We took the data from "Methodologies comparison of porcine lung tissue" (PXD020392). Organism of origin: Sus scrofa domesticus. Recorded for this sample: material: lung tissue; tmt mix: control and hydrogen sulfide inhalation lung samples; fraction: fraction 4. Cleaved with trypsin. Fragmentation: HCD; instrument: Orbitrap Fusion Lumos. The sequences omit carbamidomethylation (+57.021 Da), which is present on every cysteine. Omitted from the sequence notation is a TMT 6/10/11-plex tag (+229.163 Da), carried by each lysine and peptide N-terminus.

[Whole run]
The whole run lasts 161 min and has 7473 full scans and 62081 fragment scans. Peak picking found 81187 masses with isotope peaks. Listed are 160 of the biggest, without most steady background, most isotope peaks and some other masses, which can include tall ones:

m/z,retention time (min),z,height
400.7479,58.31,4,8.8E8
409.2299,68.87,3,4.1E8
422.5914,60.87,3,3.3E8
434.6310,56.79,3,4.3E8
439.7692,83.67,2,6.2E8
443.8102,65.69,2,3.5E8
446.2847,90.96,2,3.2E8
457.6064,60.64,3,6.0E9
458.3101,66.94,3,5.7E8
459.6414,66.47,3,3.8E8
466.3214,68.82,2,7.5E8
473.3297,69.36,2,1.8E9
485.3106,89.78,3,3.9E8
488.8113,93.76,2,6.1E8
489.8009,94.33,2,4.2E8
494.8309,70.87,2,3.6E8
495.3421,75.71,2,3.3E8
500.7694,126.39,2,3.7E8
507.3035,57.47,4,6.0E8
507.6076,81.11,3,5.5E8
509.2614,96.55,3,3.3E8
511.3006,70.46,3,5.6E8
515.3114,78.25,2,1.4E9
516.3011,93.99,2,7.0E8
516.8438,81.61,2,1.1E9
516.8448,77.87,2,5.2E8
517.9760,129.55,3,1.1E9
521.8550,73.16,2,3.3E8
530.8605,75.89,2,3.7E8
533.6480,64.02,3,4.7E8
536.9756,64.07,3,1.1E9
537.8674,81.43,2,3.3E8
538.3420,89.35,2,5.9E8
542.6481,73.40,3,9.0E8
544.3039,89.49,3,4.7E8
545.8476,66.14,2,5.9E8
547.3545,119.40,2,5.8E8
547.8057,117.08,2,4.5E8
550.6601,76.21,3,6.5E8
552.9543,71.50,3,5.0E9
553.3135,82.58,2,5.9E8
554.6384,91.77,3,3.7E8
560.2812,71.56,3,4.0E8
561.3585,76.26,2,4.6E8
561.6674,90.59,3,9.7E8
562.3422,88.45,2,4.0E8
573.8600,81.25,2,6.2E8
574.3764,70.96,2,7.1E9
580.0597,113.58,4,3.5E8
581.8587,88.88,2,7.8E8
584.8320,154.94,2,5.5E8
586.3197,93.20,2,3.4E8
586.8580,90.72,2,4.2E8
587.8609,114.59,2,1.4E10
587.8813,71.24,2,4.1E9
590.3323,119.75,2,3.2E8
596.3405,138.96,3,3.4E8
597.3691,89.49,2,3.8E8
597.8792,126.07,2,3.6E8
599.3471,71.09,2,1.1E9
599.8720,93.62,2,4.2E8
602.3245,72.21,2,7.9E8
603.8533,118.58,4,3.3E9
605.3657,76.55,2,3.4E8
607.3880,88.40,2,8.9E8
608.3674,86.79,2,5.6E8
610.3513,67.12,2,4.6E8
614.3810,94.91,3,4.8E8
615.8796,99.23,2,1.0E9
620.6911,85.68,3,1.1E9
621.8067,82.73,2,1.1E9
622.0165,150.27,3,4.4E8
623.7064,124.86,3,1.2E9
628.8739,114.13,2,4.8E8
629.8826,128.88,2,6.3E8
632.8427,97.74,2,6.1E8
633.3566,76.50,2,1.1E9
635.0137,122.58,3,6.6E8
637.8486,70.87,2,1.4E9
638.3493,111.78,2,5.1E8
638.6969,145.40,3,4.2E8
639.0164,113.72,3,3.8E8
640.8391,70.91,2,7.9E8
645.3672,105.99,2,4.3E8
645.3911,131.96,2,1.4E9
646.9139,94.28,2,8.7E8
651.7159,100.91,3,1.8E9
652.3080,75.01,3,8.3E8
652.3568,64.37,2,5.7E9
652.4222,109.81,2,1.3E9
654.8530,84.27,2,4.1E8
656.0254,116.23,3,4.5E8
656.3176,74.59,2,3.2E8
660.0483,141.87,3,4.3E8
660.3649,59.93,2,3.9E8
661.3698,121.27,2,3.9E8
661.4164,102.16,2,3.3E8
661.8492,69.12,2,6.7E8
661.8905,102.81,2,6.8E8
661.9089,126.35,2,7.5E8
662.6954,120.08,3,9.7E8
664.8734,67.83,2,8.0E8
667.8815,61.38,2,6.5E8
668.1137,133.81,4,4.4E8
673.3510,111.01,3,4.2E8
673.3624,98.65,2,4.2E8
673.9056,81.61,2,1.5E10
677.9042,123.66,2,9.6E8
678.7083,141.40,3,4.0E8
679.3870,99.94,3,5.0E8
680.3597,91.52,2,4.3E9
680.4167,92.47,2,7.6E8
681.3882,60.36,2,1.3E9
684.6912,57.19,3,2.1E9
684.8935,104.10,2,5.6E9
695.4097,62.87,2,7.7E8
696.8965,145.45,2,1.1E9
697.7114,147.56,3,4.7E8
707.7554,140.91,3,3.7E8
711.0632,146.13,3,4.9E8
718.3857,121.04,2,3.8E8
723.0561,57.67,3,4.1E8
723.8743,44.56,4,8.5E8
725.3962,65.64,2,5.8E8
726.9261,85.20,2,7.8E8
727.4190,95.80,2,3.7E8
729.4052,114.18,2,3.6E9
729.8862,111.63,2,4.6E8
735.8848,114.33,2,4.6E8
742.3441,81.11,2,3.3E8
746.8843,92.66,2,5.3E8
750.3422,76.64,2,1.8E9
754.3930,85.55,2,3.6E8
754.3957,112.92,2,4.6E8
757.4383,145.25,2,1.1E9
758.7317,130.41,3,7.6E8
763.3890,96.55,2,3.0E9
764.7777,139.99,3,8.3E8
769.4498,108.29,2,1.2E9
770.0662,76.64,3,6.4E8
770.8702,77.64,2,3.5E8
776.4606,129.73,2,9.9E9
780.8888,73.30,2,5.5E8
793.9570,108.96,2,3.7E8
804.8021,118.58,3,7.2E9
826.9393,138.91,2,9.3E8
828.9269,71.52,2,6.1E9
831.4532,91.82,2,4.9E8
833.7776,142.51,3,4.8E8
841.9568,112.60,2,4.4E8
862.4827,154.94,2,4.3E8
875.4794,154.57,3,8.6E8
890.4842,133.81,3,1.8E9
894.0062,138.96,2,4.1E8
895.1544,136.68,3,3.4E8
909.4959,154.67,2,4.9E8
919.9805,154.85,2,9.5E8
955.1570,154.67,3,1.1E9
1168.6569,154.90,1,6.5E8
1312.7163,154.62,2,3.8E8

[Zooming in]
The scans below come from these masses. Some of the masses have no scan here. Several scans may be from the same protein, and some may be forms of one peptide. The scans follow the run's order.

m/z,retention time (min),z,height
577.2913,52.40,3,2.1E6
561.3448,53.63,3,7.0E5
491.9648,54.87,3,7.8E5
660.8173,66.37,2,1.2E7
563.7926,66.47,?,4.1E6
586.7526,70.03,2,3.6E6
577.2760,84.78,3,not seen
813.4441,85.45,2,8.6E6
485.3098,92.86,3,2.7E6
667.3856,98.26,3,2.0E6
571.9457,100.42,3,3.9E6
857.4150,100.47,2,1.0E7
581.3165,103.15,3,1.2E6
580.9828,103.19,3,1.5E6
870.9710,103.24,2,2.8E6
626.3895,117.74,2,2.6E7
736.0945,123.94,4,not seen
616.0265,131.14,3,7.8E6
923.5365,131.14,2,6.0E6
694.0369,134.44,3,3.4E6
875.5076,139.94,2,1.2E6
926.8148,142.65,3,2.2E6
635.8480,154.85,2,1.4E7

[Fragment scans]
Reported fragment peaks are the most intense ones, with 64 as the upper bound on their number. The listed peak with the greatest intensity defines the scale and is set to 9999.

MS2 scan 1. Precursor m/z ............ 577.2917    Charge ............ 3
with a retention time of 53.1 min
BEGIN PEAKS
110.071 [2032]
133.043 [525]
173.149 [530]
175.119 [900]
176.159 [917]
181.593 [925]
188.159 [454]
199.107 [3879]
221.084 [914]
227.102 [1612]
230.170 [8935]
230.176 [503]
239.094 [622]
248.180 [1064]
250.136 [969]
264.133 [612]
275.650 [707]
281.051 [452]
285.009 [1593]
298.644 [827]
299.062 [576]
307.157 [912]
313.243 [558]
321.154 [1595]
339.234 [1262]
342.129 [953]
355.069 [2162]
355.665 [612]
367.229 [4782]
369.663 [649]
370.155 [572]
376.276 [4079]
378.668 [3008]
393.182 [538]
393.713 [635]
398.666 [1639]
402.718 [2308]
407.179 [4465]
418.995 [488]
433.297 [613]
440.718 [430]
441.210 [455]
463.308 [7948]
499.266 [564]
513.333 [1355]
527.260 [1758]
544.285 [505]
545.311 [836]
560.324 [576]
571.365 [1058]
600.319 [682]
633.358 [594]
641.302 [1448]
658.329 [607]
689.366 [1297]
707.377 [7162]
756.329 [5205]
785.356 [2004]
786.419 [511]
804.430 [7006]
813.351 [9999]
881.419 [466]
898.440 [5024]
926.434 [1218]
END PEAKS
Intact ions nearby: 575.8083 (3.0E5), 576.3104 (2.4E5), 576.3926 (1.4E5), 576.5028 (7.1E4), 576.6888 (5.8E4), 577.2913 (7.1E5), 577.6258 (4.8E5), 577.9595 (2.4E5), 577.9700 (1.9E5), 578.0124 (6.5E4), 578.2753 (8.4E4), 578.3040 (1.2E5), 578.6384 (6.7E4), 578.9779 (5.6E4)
Annotation:
- imm. H, 110.071
- imm. C(cam), 133.043
- internal PE-CO, 199.107
- internal PE, 227.102
- whole tag, 230.170
- b2^2+, 264.133
- b3^2+, 321.154
- a1, 339.234
- internal PED, 342.129
- b1, 367.229
- b4-H2O^2+, 369.663
- b4-NH3^2+, 370.155
- y1, 376.276
- b4^2+, 378.668
- y5-H2O^2+, 393.713
- b5-NH3^2+, 398.666
- y5^2+, 402.718
- b5^2+, 407.179
- y2, 463.308
- a2, 499.266
- b2, 527.260
- y3-H2O, 560.324
- b3, 641.302
- y4-H2O, 689.366
- y4, 707.377
- b4, 756.329
- a5, 785.356
- y5-H2O, 786.419
- y5, 804.430
- b5, 813.351
- a6, 898.440
- b6, 926.434
Candidate sequences:
1) HCNN[Deamidated]GIPEDSK: 0.99
From: Protein Niban 2 (FAM129B, A0A0B8RSY4)

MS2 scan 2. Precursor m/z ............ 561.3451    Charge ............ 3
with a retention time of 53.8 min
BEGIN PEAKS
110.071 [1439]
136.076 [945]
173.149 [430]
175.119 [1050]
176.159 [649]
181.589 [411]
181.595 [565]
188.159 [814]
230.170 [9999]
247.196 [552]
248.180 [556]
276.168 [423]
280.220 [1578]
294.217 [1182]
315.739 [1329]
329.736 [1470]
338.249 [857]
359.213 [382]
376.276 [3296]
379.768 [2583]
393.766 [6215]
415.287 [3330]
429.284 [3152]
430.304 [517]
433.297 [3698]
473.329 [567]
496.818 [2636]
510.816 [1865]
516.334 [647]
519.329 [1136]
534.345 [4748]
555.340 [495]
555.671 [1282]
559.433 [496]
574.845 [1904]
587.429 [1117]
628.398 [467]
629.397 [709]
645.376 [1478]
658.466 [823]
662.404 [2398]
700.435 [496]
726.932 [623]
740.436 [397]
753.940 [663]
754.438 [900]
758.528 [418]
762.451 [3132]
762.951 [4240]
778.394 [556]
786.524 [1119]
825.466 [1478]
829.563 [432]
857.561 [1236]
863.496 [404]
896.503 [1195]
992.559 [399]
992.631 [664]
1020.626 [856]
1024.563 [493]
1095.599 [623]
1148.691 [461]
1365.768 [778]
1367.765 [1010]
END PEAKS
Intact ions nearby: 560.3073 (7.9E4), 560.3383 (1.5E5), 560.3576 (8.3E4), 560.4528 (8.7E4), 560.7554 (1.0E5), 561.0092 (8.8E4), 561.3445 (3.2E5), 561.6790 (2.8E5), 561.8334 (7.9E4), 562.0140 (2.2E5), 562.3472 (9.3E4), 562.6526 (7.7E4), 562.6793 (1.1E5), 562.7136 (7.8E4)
Annotation:
- imm. Y, 136.076
- whole tag, 230.170
- b1^2+, 294.217
- b2^2+, 329.736
- y1, 376.276
- b3^2+, 393.766
- y2-H2O, 415.287
- b4^2+, 429.284
- y2, 433.297
- b5^2+, 510.816
- y3-H2O, 516.334
- y3, 534.345
- precursor-H2O^3+, 555.340
- precursor-NH3^3+, 555.671
- a1, 559.433
- b6^2+, 574.845
- b1, 587.429
- y4-NH3, 645.376
- b2, 658.466
- y4, 662.404
- a3, 758.528
- b3, 786.524
- y5, 825.466
- a4, 829.563
- b4, 857.561
- y6, 896.503
- a5, 992.631
- b5, 1020.626
- y7, 1024.563
- y8, 1095.599
- b6, 1148.691
Candidate sequences:
1) KAQAYQTGK: 0.99
From: Endoplasmin (HSP90B1, Q29092)

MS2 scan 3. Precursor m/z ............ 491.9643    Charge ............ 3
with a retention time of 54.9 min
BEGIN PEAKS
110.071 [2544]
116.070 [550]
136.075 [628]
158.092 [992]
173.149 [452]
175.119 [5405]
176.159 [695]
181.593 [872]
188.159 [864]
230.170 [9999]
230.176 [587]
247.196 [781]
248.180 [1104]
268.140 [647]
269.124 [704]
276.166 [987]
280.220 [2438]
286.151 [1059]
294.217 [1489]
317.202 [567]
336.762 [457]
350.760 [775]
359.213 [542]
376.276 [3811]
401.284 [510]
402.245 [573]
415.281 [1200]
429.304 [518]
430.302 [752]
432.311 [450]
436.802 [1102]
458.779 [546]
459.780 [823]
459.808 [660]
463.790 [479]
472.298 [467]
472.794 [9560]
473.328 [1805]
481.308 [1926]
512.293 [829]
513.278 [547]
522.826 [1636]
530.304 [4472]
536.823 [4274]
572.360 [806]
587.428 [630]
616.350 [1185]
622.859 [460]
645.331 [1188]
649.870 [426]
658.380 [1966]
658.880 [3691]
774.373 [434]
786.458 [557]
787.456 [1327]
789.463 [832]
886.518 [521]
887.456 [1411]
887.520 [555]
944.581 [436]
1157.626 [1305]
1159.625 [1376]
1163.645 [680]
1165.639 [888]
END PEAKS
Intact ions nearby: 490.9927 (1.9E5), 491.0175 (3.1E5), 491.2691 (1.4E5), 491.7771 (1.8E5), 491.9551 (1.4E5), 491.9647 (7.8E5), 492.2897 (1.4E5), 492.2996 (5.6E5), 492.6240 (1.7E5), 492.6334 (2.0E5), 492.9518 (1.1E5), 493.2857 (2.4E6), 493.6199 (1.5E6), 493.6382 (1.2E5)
Annotation:
- y1-NH3, 158.092
- y1, 175.119
- whole tag, 230.170
- y2-NH3, 286.151
- b1^2+, 294.217
- b2^2+, 350.760
- y3, 402.245
- b3^2+, 415.281
- b4-H2O^2+, 463.790
- b4^2+, 472.794
- y4-H2O, 512.293
- y4-NH3, 513.278
- y4, 530.304
- b5^2+, 536.823
- b1, 587.428
- y5, 645.331
- y6, 774.373
- y7, 887.456
- b4, 944.581
Candidate sequences:
1) KLEDQVQR: 0.99
From: Motile sperm domain-containing protein 2 (A0A8D0Z3X0)

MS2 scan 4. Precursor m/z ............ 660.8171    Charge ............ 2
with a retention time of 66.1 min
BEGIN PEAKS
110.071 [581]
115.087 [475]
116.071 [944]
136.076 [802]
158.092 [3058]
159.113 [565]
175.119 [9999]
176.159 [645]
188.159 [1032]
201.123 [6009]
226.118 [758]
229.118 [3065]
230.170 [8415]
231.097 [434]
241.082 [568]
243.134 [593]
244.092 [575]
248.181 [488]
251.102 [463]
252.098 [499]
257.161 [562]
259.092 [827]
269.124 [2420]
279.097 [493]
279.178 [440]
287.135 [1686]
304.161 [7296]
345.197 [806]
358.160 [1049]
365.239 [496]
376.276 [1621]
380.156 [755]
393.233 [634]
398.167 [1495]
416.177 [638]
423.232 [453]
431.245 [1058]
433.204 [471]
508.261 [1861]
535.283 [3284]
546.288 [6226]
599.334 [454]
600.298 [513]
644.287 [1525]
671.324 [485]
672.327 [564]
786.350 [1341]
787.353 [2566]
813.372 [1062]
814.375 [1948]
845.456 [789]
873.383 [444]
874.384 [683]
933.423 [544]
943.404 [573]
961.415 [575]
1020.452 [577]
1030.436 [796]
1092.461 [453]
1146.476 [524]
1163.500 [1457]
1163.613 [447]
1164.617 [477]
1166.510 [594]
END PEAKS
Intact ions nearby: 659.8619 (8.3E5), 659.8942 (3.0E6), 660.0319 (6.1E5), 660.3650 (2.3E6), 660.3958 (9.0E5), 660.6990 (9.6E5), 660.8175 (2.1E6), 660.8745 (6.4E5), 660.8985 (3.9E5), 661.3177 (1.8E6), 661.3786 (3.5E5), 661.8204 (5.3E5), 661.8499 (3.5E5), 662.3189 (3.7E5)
Annotation:
- imm. Y, 136.076
- y1-NH3, 158.092
- y1, 175.119
- whole tag, 230.170
- y2-NH3, 257.161
- a1, 365.239
- b1, 393.233
- b2, 508.261
- y5, 535.283
- b3, 671.324
- b4, 786.350
- y7, 813.372
- b5, 873.383
Candidate sequences:
1) YDYDSSSVR: 0.99
From: Protein Niban 2 (FAM129B, A0A0B8RSY4)

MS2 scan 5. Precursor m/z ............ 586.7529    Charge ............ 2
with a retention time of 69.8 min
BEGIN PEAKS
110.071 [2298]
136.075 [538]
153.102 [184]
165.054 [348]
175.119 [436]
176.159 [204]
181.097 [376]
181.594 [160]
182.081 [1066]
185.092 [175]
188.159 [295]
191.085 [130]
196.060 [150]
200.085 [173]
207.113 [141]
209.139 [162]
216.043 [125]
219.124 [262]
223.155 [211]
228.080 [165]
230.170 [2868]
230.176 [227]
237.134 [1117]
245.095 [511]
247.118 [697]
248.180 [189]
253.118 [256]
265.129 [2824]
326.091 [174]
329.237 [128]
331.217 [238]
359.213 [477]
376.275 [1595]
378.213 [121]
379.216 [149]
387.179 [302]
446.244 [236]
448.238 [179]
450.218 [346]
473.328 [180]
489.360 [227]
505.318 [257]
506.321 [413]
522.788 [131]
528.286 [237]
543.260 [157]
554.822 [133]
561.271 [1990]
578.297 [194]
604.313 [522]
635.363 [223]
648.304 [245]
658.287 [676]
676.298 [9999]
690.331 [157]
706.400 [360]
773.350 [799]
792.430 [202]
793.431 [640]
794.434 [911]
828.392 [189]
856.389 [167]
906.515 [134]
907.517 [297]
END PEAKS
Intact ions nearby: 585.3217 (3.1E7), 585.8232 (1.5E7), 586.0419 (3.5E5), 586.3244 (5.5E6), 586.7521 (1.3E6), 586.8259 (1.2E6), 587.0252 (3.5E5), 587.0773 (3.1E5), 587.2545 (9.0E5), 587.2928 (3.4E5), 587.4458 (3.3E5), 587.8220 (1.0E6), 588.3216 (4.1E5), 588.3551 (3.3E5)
Annotation:
- imm. Y, 136.075
- y1, 182.081
- whole tag, 230.170
- internal PM[Oxidation], 245.095
- y2, 253.118
- a1, 331.217
- b1, 359.213
- b2, 446.244
- b3-H2O, 543.260
- b3, 561.271
- a4, 648.304
- b4-H2O, 658.287
- b4, 676.298
- b5, 773.350
- b6-CH4SO, 856.389
Candidate sequences:
1) ESDDPM[Oxidation]AY: 0.99
From: Endoplasmin (HSP90B1, Q29092)

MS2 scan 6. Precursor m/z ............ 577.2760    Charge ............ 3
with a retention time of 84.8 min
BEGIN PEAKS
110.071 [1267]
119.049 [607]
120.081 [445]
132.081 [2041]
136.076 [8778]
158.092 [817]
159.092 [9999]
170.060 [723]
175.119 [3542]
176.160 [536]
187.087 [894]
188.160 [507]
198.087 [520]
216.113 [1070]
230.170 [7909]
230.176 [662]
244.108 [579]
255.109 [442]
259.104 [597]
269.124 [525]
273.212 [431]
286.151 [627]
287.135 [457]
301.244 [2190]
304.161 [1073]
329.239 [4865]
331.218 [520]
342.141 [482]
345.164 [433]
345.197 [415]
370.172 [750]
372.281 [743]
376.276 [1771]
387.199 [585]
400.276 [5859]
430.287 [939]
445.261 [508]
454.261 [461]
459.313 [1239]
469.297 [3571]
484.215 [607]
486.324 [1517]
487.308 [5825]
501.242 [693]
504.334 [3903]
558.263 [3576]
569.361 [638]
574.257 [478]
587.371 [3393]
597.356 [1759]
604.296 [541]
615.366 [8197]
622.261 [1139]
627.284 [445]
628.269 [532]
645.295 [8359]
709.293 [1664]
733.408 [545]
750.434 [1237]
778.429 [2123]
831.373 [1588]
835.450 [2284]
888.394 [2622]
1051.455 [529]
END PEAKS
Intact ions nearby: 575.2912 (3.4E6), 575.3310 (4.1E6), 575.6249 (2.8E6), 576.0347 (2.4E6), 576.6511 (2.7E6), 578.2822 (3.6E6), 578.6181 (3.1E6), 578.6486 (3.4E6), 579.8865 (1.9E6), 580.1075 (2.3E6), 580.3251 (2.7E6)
Annotation:
- imm. Y, 136.076
- y1-NH3, 158.092
- imm. W, 159.092
- y1, 175.119
- internal GW-CO, 216.113
- whole tag, 230.170
- internal GW, 244.108
- internal SGN, 259.104
- y2-H2O, 286.151
- y2-NH3, 287.135
- a1, 301.244
- y2, 304.161
- b1, 329.239
- a2, 372.281
- y3-CH4SO, 387.199
- b2, 400.276
- a3, 459.313
- b3-H2O, 469.297
- b3, 487.308
- y4-CH4SO, 501.242
- y5-CH4SO, 558.263
- a4, 587.371
- b4-H2O, 597.356
- b4, 615.366
- y5, 622.261
- y6-CH4SO, 645.295
- y6, 709.293
- a5, 750.434
- b5, 778.429
- y7-CH4SO, 831.373
- b6, 835.450
- y8-CH4SO, 888.394
- y9-CH4SO, 1051.455
Candidate sequences:
1) VASQYGWSGNM[Oxidation]ER: 0.99
From: Endoplasmin (HSP90B1, Q29092)

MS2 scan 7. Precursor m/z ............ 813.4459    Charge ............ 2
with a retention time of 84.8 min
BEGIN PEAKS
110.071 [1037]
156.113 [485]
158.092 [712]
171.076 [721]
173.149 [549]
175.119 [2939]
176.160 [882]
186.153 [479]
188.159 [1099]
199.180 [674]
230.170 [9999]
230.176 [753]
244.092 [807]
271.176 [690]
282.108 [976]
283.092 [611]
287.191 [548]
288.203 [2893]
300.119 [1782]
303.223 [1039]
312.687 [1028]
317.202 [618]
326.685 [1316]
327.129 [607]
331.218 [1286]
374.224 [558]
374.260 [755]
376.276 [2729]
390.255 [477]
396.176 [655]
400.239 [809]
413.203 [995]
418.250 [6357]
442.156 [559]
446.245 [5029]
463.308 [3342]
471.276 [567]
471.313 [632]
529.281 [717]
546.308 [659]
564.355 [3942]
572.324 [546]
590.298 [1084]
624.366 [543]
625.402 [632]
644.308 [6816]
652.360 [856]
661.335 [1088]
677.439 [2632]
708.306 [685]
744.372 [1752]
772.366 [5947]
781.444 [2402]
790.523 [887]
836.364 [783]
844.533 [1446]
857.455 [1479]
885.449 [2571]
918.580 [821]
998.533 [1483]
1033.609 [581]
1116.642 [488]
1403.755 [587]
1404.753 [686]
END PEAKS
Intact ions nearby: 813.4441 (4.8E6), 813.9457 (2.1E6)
Annotation:
- whole tag, 230.170
- a1, 303.223
- b1, 331.218
- y1, 376.276
- a2, 418.250
- b2, 446.245
- y2, 463.308
- b3-CH4SO, 529.281
- y3, 564.355
- b4-CH4SO, 644.308
- y4, 677.439
- b4, 708.306
- b5-CH4SO, 772.366
- precursor-CH4SO^2+, 781.444
- y5, 790.523
- b5, 836.364
- b6-CH4SO, 885.449
- y6, 918.580
- b7-CH4SO, 998.533
- y7, 1033.609
- y8-CH4SO, 1116.642
Candidate sequences:
1) TDM[Oxidation]DQIITSK: 0.99
From: Protein Niban 2 (FAM129B, A0A0B8RSY4)

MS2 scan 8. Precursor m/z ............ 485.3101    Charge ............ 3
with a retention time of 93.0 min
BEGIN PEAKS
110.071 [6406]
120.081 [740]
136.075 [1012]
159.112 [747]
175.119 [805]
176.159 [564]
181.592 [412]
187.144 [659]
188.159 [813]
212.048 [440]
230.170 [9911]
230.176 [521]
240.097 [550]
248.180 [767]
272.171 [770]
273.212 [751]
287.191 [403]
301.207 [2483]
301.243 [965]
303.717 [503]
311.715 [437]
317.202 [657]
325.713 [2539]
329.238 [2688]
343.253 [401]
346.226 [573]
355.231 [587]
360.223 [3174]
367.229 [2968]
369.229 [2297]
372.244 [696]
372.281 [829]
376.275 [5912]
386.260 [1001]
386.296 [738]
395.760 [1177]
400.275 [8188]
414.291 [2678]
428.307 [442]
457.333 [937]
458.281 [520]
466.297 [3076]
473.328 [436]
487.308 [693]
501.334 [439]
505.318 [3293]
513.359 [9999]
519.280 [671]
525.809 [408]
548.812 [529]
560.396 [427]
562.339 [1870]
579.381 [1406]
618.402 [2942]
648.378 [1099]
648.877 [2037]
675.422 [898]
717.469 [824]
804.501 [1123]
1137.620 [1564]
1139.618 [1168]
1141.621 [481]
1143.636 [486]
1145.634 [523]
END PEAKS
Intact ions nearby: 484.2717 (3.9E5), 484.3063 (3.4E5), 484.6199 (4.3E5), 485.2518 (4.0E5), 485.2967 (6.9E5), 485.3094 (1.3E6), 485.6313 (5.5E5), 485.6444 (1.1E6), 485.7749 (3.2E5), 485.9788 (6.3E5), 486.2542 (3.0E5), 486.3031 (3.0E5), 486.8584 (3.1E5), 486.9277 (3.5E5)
Annotation:
- imm. H, 110.071
- whole tag, 230.170
- a1, 301.243
- b4^2+, 325.713
- b1, 329.238
- b5-H2O^2+, 360.223
- b5^2+, 369.229
- a2, 372.281
- y1, 376.275
- b2, 400.275
- b7-H2O^2+, 466.297
- y2-H2O, 487.308
- y2, 505.318
- b3, 513.359
- y3, 618.402
- y4, 717.469
- y5, 804.501
Candidate sequences:
1) VAIHSVLEK: 0.99
From: Plexin-C1 (PLXNC1, A0A8D1WX74)

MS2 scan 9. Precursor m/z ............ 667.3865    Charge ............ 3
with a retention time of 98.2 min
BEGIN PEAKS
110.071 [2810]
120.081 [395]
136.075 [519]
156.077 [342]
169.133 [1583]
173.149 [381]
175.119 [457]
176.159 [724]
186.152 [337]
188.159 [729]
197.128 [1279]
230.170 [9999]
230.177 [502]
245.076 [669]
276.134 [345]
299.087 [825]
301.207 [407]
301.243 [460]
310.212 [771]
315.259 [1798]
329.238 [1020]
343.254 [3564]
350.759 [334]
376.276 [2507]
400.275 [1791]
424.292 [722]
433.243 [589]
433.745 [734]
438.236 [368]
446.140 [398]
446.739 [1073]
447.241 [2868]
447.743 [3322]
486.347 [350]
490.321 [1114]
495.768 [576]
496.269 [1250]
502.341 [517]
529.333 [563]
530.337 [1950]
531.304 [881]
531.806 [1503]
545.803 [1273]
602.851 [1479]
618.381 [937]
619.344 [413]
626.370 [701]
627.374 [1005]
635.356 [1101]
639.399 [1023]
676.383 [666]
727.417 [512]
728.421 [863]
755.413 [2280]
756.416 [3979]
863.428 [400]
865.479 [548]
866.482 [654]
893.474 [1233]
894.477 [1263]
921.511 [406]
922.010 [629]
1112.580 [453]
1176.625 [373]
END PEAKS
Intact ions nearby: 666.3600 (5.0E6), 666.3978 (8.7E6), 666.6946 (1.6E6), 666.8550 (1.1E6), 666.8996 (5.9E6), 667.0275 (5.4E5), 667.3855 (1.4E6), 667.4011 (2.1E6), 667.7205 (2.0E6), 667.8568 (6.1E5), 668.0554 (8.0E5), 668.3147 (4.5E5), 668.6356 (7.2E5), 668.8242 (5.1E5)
Annotation:
- imm. F, 120.081
- imm. Y, 136.075
- whole tag, 230.170
- a1, 315.259
- b1, 343.254
- y1, 376.276
- y3^2+, 424.292
- b2, 490.321
- b3, 618.381
Candidate sequences:
1) LFQYQEDNKK: 0.45
From: Protein Niban 2 (FAM129B, A0A0B8RSY4), if the peptide is right

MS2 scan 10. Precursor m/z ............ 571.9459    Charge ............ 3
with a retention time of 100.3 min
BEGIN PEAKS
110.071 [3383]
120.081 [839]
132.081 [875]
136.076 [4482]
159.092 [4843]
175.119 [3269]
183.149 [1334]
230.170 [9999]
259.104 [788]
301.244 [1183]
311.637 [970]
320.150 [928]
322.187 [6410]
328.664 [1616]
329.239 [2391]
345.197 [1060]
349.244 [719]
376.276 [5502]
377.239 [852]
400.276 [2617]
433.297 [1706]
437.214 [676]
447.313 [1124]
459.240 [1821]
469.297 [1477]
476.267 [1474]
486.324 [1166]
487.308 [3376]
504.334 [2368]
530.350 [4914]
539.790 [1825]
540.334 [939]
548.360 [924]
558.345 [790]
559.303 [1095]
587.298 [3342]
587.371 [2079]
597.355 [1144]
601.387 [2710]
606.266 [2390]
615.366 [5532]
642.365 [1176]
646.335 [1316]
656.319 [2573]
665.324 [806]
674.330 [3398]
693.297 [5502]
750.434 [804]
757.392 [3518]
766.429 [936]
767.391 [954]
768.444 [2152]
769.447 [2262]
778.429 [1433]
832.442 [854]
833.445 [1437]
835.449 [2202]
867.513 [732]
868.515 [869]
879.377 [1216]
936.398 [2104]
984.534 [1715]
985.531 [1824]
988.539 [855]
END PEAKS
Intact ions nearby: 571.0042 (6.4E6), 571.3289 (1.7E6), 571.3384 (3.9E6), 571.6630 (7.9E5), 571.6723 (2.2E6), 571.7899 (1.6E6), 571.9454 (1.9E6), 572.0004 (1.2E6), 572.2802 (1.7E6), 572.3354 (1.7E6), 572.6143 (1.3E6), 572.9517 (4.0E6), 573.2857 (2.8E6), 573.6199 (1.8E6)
Relative to scan 6, this peptide measures about 15.99 Da lighter. The peaks in common include scan 6's b1, b2, b3, b4, b5, b6 and y1. Moved by the same mass: that scan's y5 to 606.266, y6 to 693.297.
Annotation:
- imm. Y, 136.076
- imm. W, 159.092
- y1, 175.119
- whole tag, 230.170
- internal SGN, 259.104
- a1, 301.244
- b1, 329.239
- b2, 400.276
- b3-H2O, 469.297
- b3, 487.308
- a4, 587.371
- b4-H2O, 597.355
- y5, 606.266
- b4, 615.366
- y6, 693.297
- a5, 750.434
- b5, 778.429
- b6, 835.449
- y7, 879.377
- y8, 936.398
Candidate sequences:
1) VASQYGWSGNMER: 0.99
From: Endoplasmin (HSP90B1, Q29092)

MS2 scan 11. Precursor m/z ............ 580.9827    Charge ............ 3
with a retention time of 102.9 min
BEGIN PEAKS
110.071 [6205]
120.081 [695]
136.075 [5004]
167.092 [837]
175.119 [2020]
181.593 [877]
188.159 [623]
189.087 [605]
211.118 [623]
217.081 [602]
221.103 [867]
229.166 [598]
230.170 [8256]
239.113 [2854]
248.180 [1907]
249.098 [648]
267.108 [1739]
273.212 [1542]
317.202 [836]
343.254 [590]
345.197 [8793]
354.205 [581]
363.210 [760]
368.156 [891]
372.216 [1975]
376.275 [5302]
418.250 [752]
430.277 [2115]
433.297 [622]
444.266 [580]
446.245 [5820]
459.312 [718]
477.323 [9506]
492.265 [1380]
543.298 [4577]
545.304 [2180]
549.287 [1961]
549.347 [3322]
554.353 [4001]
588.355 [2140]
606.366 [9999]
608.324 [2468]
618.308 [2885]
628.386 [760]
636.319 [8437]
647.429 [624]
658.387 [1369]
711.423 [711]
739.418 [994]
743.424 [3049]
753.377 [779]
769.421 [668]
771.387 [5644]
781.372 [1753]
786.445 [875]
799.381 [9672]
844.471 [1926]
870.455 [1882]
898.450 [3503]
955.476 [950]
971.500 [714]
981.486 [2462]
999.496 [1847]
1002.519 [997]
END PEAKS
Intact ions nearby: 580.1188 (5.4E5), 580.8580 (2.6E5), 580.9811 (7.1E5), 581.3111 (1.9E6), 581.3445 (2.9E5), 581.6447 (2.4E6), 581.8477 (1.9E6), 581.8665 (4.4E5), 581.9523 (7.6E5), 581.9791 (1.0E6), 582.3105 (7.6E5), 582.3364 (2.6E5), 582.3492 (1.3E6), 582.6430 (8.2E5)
Annotation:
- y1, 175.119
- whole tag, 230.170
- b1, 317.202
- a2, 418.250
- y4, 430.277
- b2, 446.245
- b3, 543.298
- y5, 545.304
- y6, 658.387
- a5, 711.423
- b5, 739.418
- y7-NH3, 769.421
- y7, 786.445
- y9, 1002.519
Candidate sequences:
1) SEPPVSEQLDVVGR: 0.99
From: Phosphofurin acidic cluster sorting protein 1 (PACS1, A0A8D1I1X8)

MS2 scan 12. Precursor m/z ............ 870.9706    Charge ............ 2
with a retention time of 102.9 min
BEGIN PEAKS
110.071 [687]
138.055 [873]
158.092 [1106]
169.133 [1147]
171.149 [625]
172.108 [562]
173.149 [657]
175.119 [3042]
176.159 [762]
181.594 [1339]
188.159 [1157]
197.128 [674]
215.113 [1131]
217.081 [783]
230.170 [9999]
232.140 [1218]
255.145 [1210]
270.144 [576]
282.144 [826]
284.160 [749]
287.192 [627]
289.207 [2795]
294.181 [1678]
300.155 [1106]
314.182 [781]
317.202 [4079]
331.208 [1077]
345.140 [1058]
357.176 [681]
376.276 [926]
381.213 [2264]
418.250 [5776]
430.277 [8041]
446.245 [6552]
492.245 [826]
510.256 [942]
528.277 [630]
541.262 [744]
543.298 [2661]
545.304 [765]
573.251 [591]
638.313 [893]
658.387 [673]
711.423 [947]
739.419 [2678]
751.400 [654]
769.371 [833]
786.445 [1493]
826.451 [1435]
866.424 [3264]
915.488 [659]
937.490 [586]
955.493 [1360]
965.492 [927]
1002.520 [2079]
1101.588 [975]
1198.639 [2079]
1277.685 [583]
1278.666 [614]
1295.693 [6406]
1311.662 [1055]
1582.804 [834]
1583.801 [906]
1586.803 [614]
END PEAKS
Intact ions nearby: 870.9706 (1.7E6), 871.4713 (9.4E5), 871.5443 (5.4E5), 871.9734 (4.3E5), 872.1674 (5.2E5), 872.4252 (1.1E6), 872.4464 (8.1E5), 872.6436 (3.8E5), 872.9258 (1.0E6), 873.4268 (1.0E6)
The same neutral mass as scan 11, in a different charge state and at about the same time. Recurring here: that scan's b3, b5, y1, y4, y5, y6, y7 and y9.
Annotation:
- y1-NH3, 158.092
- internal PV-CO, 169.133
- y1, 175.119
- internal PV, 197.128
- y2-NH3, 215.113
- internal SE, 217.081
- whole tag, 230.170
- y2, 232.140
- internal PVS, 284.160
- a1, 289.207
- internal PPV, 294.181
- y3-NH3, 314.182
- b1, 317.202
- y3, 331.208
- internal SEQ, 345.140
- internal QLD, 357.176
- internal PPVS, 381.213
- a2, 418.250
- y4, 430.277
- b2, 446.245
- internal PPVSE, 510.256
- y5-NH3, 528.277
- internal PVSEQ, 541.262
- b3, 543.298
- y5, 545.304
- internal PPVSEQ, 638.313
- y6, 658.387
- a5, 711.423
- b5, 739.419
- y7, 786.445
- b6, 826.451
- y8, 915.488
- b7-H2O, 937.490
- b7, 955.493
- y9, 1002.520
- y10, 1101.588
- y11, 1198.639
- y12-H2O, 1277.685
- y12-NH3, 1278.666
- y12, 1295.693
- b10, 1311.662
Candidate sequences:
1) SEPPVSEQLDVVGR: 0.99
From: Phosphofurin acidic cluster sorting protein 1 (PACS1, A0A8D1I1X8)

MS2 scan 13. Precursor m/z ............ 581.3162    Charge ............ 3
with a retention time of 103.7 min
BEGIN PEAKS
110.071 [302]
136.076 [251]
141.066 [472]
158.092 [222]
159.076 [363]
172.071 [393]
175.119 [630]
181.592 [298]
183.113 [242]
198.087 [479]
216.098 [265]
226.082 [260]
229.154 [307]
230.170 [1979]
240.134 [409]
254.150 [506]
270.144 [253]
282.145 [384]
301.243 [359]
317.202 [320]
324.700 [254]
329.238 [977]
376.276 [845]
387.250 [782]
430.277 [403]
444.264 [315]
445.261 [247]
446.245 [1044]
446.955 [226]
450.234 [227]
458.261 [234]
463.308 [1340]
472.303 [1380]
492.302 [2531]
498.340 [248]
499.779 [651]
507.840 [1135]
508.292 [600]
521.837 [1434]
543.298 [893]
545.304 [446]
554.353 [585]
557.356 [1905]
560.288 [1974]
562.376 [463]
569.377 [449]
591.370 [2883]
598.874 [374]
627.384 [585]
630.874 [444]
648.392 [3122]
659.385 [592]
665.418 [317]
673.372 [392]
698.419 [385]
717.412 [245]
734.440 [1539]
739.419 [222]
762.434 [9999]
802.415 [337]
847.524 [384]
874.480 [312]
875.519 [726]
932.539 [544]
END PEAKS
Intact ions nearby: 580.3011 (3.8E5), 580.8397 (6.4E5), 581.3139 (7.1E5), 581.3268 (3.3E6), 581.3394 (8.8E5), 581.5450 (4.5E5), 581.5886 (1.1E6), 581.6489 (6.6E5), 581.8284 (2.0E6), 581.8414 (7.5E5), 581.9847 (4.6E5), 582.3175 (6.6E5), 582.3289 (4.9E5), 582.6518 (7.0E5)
Annotation:
- y1-NH3, 158.092
- y1, 175.119
- whole tag, 230.170
- b1, 317.202
- y4, 430.277
- b2, 446.245
- b3, 543.298
- y5, 545.304
- b5, 739.419
Candidate sequences:
1) SEPPVSEQLDVVGR with an M+1 precursor: 0.80
From: Phosphofurin acidic cluster sorting protein 1 (PACS1, A0A8D1I1X8), if the peptide is right

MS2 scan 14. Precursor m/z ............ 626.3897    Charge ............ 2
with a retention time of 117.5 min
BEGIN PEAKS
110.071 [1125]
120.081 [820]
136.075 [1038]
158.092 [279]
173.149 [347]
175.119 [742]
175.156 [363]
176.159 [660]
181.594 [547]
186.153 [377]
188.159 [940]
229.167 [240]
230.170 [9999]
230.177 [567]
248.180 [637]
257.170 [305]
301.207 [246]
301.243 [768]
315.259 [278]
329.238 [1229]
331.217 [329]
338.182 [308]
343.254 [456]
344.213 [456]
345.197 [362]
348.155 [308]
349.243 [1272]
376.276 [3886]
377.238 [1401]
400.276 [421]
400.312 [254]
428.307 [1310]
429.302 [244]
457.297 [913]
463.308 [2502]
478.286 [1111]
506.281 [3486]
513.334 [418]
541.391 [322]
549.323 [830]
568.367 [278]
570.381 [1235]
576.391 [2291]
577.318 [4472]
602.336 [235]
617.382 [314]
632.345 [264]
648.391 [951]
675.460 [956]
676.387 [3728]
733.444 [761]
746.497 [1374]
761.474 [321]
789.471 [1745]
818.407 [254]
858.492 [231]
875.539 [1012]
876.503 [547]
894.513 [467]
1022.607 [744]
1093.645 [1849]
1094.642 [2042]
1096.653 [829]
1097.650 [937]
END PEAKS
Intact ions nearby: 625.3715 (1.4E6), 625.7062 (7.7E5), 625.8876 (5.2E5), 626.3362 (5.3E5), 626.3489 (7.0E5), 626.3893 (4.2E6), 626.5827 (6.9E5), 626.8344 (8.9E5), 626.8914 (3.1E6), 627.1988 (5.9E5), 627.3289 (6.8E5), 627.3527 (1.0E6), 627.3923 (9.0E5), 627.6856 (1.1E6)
Annotation:
- imm. F, 120.081
- whole tag, 230.170
- a1, 349.243
- y1, 376.276
- b1, 377.238
- y2, 463.308
- a2, 478.286
- b2, 506.281
- a3, 549.323
- y3, 576.391
- b3, 577.318
- precursor-H2O^2+, 617.382
- a4, 648.391
- y4, 675.460
- b4, 676.387
- y5, 746.497
- a5, 761.474
- b5, 789.471
- b6-H2O, 858.492
- y6, 875.539
- b6, 876.503
Candidate sequences:
1) FEAVLSK: 0.99
From: Protein Niban 2 (FAM129B, A0A0B8RSY4)

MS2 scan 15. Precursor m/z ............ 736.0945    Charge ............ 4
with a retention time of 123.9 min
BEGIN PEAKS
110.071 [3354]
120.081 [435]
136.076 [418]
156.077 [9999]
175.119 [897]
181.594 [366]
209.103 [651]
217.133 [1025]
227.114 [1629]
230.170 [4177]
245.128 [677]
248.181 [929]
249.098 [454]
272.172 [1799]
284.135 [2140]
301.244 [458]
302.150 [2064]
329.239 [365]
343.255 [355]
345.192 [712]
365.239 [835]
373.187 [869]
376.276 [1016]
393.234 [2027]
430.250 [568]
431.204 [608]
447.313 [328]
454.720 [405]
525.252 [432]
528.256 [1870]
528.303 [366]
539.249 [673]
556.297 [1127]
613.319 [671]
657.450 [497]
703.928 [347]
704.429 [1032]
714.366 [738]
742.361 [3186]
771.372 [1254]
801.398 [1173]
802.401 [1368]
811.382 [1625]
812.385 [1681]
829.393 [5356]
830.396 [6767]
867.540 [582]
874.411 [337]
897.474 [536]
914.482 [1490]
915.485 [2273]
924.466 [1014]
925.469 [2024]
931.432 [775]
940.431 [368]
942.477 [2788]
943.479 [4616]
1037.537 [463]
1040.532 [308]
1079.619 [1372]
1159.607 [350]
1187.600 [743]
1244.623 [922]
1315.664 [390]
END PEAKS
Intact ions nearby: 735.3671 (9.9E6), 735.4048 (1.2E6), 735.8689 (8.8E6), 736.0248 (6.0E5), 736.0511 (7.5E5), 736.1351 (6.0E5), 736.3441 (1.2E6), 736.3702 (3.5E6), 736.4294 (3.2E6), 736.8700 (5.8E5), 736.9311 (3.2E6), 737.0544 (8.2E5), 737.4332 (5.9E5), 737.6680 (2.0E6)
Annotation:
- imm. H, 110.071
- imm. F, 120.081
- y1, 175.119
- whole tag, 230.170
- y2, 272.172
- b7^2+, 539.249
- b6, 940.431
Candidate sequences:
1) HN[Deamidated]NDTQHIWESDSNEFSVIADPR: 0.25
2) HNN[Deamidated]DTQHIWESDSNEFSVIADPR: 0.20
From: Endoplasmin (HSP90B1, Q29092), if the peptide is right

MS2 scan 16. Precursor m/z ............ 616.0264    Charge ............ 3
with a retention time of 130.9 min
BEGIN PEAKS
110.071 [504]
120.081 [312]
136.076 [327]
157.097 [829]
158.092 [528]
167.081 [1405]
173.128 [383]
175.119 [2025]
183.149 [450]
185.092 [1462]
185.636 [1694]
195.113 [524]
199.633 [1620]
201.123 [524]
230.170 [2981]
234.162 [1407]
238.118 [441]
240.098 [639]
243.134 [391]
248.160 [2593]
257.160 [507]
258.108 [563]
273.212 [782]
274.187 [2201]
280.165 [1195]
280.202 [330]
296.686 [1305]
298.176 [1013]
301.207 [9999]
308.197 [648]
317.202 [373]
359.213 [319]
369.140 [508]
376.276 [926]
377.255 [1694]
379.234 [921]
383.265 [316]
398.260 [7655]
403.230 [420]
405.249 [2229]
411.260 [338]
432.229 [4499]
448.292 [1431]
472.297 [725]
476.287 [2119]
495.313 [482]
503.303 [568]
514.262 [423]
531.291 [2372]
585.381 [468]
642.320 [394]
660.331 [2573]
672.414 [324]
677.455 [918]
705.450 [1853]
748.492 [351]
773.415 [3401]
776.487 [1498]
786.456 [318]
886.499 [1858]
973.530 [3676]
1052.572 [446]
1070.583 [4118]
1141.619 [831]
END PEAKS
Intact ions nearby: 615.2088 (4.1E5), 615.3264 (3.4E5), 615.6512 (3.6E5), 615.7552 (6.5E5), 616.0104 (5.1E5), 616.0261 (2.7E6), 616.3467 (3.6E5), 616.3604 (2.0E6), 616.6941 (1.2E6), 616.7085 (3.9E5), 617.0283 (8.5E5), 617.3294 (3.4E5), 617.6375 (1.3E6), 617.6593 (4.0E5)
Annotation:
- internal PS-CO, 157.097
- y1-NH3, 158.092
- internal PS-H2O, 167.081
- internal SL-CO, 173.128
- y1, 175.119
- internal PS, 185.092
- internal PP, 195.113
- internal SL, 201.123
- whole tag, 230.170
- internal EQ-H2O, 240.098
- internal LE, 243.134
- y2-NH3, 257.160
- internal EQ, 258.108
- a1, 273.212
- y2, 274.187
- internal PSL-H2O, 280.165
- internal PSL, 298.176
- b1, 301.207
- internal PPI, 308.197
- internal PPIA, 379.234
- b2, 398.260
- y3, 403.230
- internal PPPI, 405.249
- internal PSLL, 411.260
- internal PPPIA, 476.287
- b3, 495.313
- y4-NH3, 514.262
- y4, 531.291
- y5-H2O, 642.320
- y5, 660.331
- a5, 677.455
- b5, 705.450
- a6, 748.492
- y6, 773.415
- b6, 776.487
- y7, 886.499
- y8, 973.530
- y9-H2O, 1052.572
- y9, 1070.583
- y10, 1141.619
Candidate sequences:
1) APPPIAPSLLEQEVR: 0.99
From: MISP family member 3 (MISP3, F1SD56)

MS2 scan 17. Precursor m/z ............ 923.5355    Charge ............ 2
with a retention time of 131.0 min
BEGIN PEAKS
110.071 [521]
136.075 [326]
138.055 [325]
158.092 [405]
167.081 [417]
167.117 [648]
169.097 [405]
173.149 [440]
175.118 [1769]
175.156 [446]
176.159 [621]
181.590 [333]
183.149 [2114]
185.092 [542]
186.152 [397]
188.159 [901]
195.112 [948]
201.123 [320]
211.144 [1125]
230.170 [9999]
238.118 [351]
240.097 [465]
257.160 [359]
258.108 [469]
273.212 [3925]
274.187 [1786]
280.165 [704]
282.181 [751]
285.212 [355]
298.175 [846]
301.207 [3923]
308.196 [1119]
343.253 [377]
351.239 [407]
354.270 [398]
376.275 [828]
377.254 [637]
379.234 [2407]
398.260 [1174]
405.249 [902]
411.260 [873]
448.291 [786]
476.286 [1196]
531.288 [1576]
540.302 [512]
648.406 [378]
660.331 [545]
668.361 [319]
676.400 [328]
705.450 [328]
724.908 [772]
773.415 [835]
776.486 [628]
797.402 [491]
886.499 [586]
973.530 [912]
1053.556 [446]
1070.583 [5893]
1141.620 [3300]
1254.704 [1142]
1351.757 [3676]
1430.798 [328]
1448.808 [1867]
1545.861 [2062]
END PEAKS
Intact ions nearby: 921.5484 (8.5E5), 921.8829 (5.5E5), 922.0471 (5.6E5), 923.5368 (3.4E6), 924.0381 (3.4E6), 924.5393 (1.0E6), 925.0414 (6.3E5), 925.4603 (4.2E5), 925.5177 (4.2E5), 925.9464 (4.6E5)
Same neutral mass as scan 16, in a different charge state and at about the same time. The peaks in common include that scan's y2, y4, y5, y6, y7, y8, y9 and y10.
Annotation:
- y1-NH3, 158.092
- internal PS-H2O, 167.081
- internal PP-CO, 167.117
- internal AP, 169.097
- y1, 175.118
- internal PI-CO, 183.149
- internal PS, 185.092
- internal PP, 195.112
- internal SL, 201.123
- internal PI, 211.144
- whole tag, 230.170
- internal EQ-H2O, 240.097
- y2-NH3, 257.160
- internal EQ, 258.108
- a1, 273.212
- y2, 274.187
- internal PSL-H2O, 280.165
- internal PIA, 282.181
- internal PSL, 298.175
- b1, 301.207
- internal PPI, 308.196
- internal PPIA, 379.234
- b2, 398.260
- internal PPPI, 405.249
- internal PSLL, 411.260
- internal PPPIA, 476.286
- y4, 531.288
- internal PSLLE, 540.302
- y5, 660.331
- internal PSLLEQ, 668.361
- b5, 705.450
- y13^2+, 724.908
- y6, 773.415
- b6, 776.486
- y7, 886.499
- y8, 973.530
- y9-NH3, 1053.556
- y9, 1070.583
- y10, 1141.620
- y11, 1254.704
- y12, 1351.757
- y13-H2O, 1430.798
- y13, 1448.808
- y14, 1545.861
Candidate sequences:
1) APPPIAPSLLEQEVR: 0.99
From: MISP family member 3 (MISP3, F1SD56)

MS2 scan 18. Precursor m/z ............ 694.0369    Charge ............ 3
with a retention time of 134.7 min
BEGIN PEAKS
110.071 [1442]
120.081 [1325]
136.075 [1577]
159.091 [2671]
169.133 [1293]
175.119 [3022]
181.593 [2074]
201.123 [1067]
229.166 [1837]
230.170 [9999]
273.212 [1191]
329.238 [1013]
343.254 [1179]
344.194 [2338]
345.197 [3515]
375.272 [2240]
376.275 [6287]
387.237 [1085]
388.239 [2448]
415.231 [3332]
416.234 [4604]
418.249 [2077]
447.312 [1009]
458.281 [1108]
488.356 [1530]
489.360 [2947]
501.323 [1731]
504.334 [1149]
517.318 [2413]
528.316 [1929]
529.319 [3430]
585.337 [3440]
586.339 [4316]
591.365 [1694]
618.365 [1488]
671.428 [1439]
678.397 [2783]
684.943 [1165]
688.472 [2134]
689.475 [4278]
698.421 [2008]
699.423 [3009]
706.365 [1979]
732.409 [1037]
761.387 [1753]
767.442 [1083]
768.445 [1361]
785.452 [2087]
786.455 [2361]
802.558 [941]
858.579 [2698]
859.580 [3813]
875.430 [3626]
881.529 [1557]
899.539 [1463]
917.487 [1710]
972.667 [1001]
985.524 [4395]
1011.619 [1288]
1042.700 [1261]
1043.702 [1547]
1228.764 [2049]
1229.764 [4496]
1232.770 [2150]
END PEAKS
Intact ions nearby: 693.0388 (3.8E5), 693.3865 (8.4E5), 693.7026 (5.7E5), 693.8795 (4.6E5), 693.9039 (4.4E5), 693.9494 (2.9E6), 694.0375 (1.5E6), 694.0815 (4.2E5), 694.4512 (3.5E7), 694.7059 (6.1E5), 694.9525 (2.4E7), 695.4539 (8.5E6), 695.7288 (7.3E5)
Annotation:
- imm. W, 159.091
- whole tag, 230.170
- b1, 329.238
- y1, 376.275
- y6-H2O^2+, 387.237
- y2, 447.312
- b2, 458.281
- y3, 504.334
- a3, 517.318
- y4, 591.365
- y5, 678.397
- b5, 761.387
- b6, 875.430
Candidate sequences:
1) VESSENWLDISSGAK: 0.99
From: Plexin-C1 (PLXNC1, A0A8D1WX74)
Apparently also in the isolation window: DAIGISLLK (2+), giving b2 416.234, y2 489.360, b3 529.319, b4 586.339, y4 689.475, b5 699.423, b6 786.455, y5 802.558, y6 859.580, b7 899.539, y7 972.667, y8 1043.702

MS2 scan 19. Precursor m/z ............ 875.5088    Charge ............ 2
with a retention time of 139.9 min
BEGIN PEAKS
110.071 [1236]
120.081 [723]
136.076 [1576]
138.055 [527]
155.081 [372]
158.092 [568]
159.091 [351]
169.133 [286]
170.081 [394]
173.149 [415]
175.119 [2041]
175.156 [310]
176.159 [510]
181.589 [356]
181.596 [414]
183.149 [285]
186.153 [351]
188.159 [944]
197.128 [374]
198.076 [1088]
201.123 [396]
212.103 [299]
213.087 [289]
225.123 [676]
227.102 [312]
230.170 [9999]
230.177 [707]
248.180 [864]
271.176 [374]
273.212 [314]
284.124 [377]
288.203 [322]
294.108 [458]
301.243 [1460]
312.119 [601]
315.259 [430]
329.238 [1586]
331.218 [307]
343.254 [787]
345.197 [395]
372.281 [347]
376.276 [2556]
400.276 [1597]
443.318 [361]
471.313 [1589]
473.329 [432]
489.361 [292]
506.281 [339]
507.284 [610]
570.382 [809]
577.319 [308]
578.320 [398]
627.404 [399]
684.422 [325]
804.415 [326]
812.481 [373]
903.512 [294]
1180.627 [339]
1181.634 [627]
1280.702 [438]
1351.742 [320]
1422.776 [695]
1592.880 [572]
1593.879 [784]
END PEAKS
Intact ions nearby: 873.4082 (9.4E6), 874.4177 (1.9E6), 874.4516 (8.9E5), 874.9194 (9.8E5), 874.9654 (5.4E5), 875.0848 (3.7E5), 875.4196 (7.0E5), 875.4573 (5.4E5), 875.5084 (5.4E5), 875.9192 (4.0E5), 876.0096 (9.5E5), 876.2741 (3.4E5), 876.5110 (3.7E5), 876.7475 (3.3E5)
Annotation:
- imm. Y, 136.076
- y1-NH3, 158.092
- y1, 175.119
- whole tag, 230.170
- y2-NH3, 271.176
- y2, 288.203
- a1, 301.243
- b1, 329.238
- a2, 372.281
- b2, 400.276
- a3, 443.318
- b3, 471.313
- b4, 570.382
- b5, 627.404
- b6, 684.422
- b7, 812.481
- y11, 1180.627
Candidate sequences:
1) VAAVGGQSYLSSILR: 0.99
From: Phosphofurin acidic cluster sorting protein 1 (PACS1, A0A8D1I1X8)

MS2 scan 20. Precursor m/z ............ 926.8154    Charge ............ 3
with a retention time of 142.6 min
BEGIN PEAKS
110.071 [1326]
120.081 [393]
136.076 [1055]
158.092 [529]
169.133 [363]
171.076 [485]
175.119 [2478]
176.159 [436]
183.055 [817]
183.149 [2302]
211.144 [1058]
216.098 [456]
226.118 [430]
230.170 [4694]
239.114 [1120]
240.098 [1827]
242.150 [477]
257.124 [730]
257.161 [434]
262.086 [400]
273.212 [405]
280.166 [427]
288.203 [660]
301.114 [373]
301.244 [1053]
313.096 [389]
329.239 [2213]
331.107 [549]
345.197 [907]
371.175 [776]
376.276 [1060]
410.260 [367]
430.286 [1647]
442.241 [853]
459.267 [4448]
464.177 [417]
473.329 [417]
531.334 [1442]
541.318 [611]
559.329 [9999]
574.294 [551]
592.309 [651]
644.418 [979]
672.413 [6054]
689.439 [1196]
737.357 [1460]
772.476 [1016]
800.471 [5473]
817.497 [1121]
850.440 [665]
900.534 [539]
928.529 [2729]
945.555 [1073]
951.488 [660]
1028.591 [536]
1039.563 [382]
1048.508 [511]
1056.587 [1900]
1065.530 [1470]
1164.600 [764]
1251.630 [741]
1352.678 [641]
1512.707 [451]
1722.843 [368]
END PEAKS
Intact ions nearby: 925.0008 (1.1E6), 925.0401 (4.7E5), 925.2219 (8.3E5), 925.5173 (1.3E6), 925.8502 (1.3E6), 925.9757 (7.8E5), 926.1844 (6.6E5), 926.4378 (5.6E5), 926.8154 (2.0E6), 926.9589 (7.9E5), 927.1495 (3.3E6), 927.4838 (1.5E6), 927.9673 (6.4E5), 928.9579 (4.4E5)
Annotation:
- imm. Y, 136.076
- y1-NH3, 158.092
- y1, 175.119
- internal PL-CO, 183.149
- internal PL, 211.144
- internal NT, 216.098
- internal QP, 226.118
- whole tag, 230.170
- internal LQ, 242.150
- internal QQ, 257.124
- y2-NH3, 257.161
- internal CT, 262.086
- internal DNA, 301.114
- a1, 301.244
- b1, 329.239
- internal PLC, 371.175
- b2, 430.286
- y4-NH3, 442.241
- y4, 459.267
- internal YDNA, 464.177
- a3, 531.334
- b3-H2O, 541.318
- b3, 559.329
- y5, 574.294
- a4, 644.418
- b4, 672.413
- y6, 737.357
- a5, 772.476
- b5, 800.471
- y7, 850.440
- a6, 900.534
- b6, 928.529
- y8, 951.488
- a7, 1028.591
- b7-NH3, 1039.563
- y9-NH3, 1048.508
- b7, 1056.587
- y9, 1065.530
- y10, 1164.600
- y11, 1251.630
- y12, 1352.678
- y13, 1512.707
- y15, 1722.843
Candidate sequences:
1) VTELQQQPLCTSVNTIYDNAVR: 0.99
From: Leucine-rich repeat-containing protein 59 (A0A4X1U0J7)

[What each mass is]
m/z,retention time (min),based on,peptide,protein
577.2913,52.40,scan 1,HCNN[Deamidated]GIPEDSK,FAM129B
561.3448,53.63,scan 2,KAQAYQTGK,HSP90B1
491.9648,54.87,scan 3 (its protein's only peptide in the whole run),KLEDQVQR,Motile sperm domain-containing protein 2 (A0A8D0Z3X0) (rests on one peptide)
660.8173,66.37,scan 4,YDYDSSSVR,FAM129B
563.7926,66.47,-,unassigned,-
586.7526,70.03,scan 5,ESDDPM[Oxidation]AY,HSP90B1
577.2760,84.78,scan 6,VASQYGWSGNM[Oxidation]ER,HSP90B1
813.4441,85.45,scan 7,TDM[Oxidation]DQIITSK,FAM129B
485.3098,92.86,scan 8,VAIHSVLEK,PLXNC1
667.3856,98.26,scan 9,LFQYQEDNKK (only a guess),"FAM129B, if the peptide is right"
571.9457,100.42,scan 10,VASQYGWSGNMER,HSP90B1
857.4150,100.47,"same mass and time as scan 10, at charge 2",VASQYGWSGNMER,HSP90B1
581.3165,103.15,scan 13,SEPPVSEQLDVVGR with an M+1 precursor (uncertain),"PACS1, if the peptide is right"
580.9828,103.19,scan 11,SEPPVSEQLDVVGR,PACS1
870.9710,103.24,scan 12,SEPPVSEQLDVVGR,PACS1
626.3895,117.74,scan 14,FEAVLSK,FAM129B
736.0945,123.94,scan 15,HN[Deamidated]NDTQHIWESDSNEFSVIADPR (only a guess),"HSP90B1, if the peptide is right"
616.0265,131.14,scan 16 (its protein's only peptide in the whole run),APPPIAPSLLEQEVR,MISP3 (rests on one peptide)
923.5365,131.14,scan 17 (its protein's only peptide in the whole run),APPPIAPSLLEQEVR,MISP3 (rests on one peptide)
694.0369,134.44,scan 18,VESSENWLDISSGAK,PLXNC1
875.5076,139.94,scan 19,VAAVGGQSYLSSILR,PACS1
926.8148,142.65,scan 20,VTELQQQPLCTSVNTIYDNAVR,Leucine-rich repeat-containing protein 59 (A0A4X1U0J7)
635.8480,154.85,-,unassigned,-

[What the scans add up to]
- Scans 1, 4, 7 and 14: 4 peptides of Protein Niban 2 (FAM129B, A0A0B8RSY4). These scans cover residues 193-203, 287-293, 307-316 and 480-488 of its 747 residues. Scan 9 may belong here too.
- Scans 2, 5, 6 and 10: 3 peptides of Endoplasmin (HSP90B1, Q29092). These scans cover residues 365-372, 648-660 and 663-671 of its 804 residues. Scan 15 may belong here too.
- Scans 8 and 18: 2 peptides of Plexin-C1 (PLXNC1, A0A8D1WX74). These scans cover residues 489-503 and 1403-1411 of its 1612 residues.
- Scans 11, 12 and 19: 2 peptides of Phosphofurin acidic cluster sorting protein 1 (PACS1, A0A8D1I1X8). These scans cover residues 624-638 and 694-707 of its 1068 residues. Scan 13 may belong here too.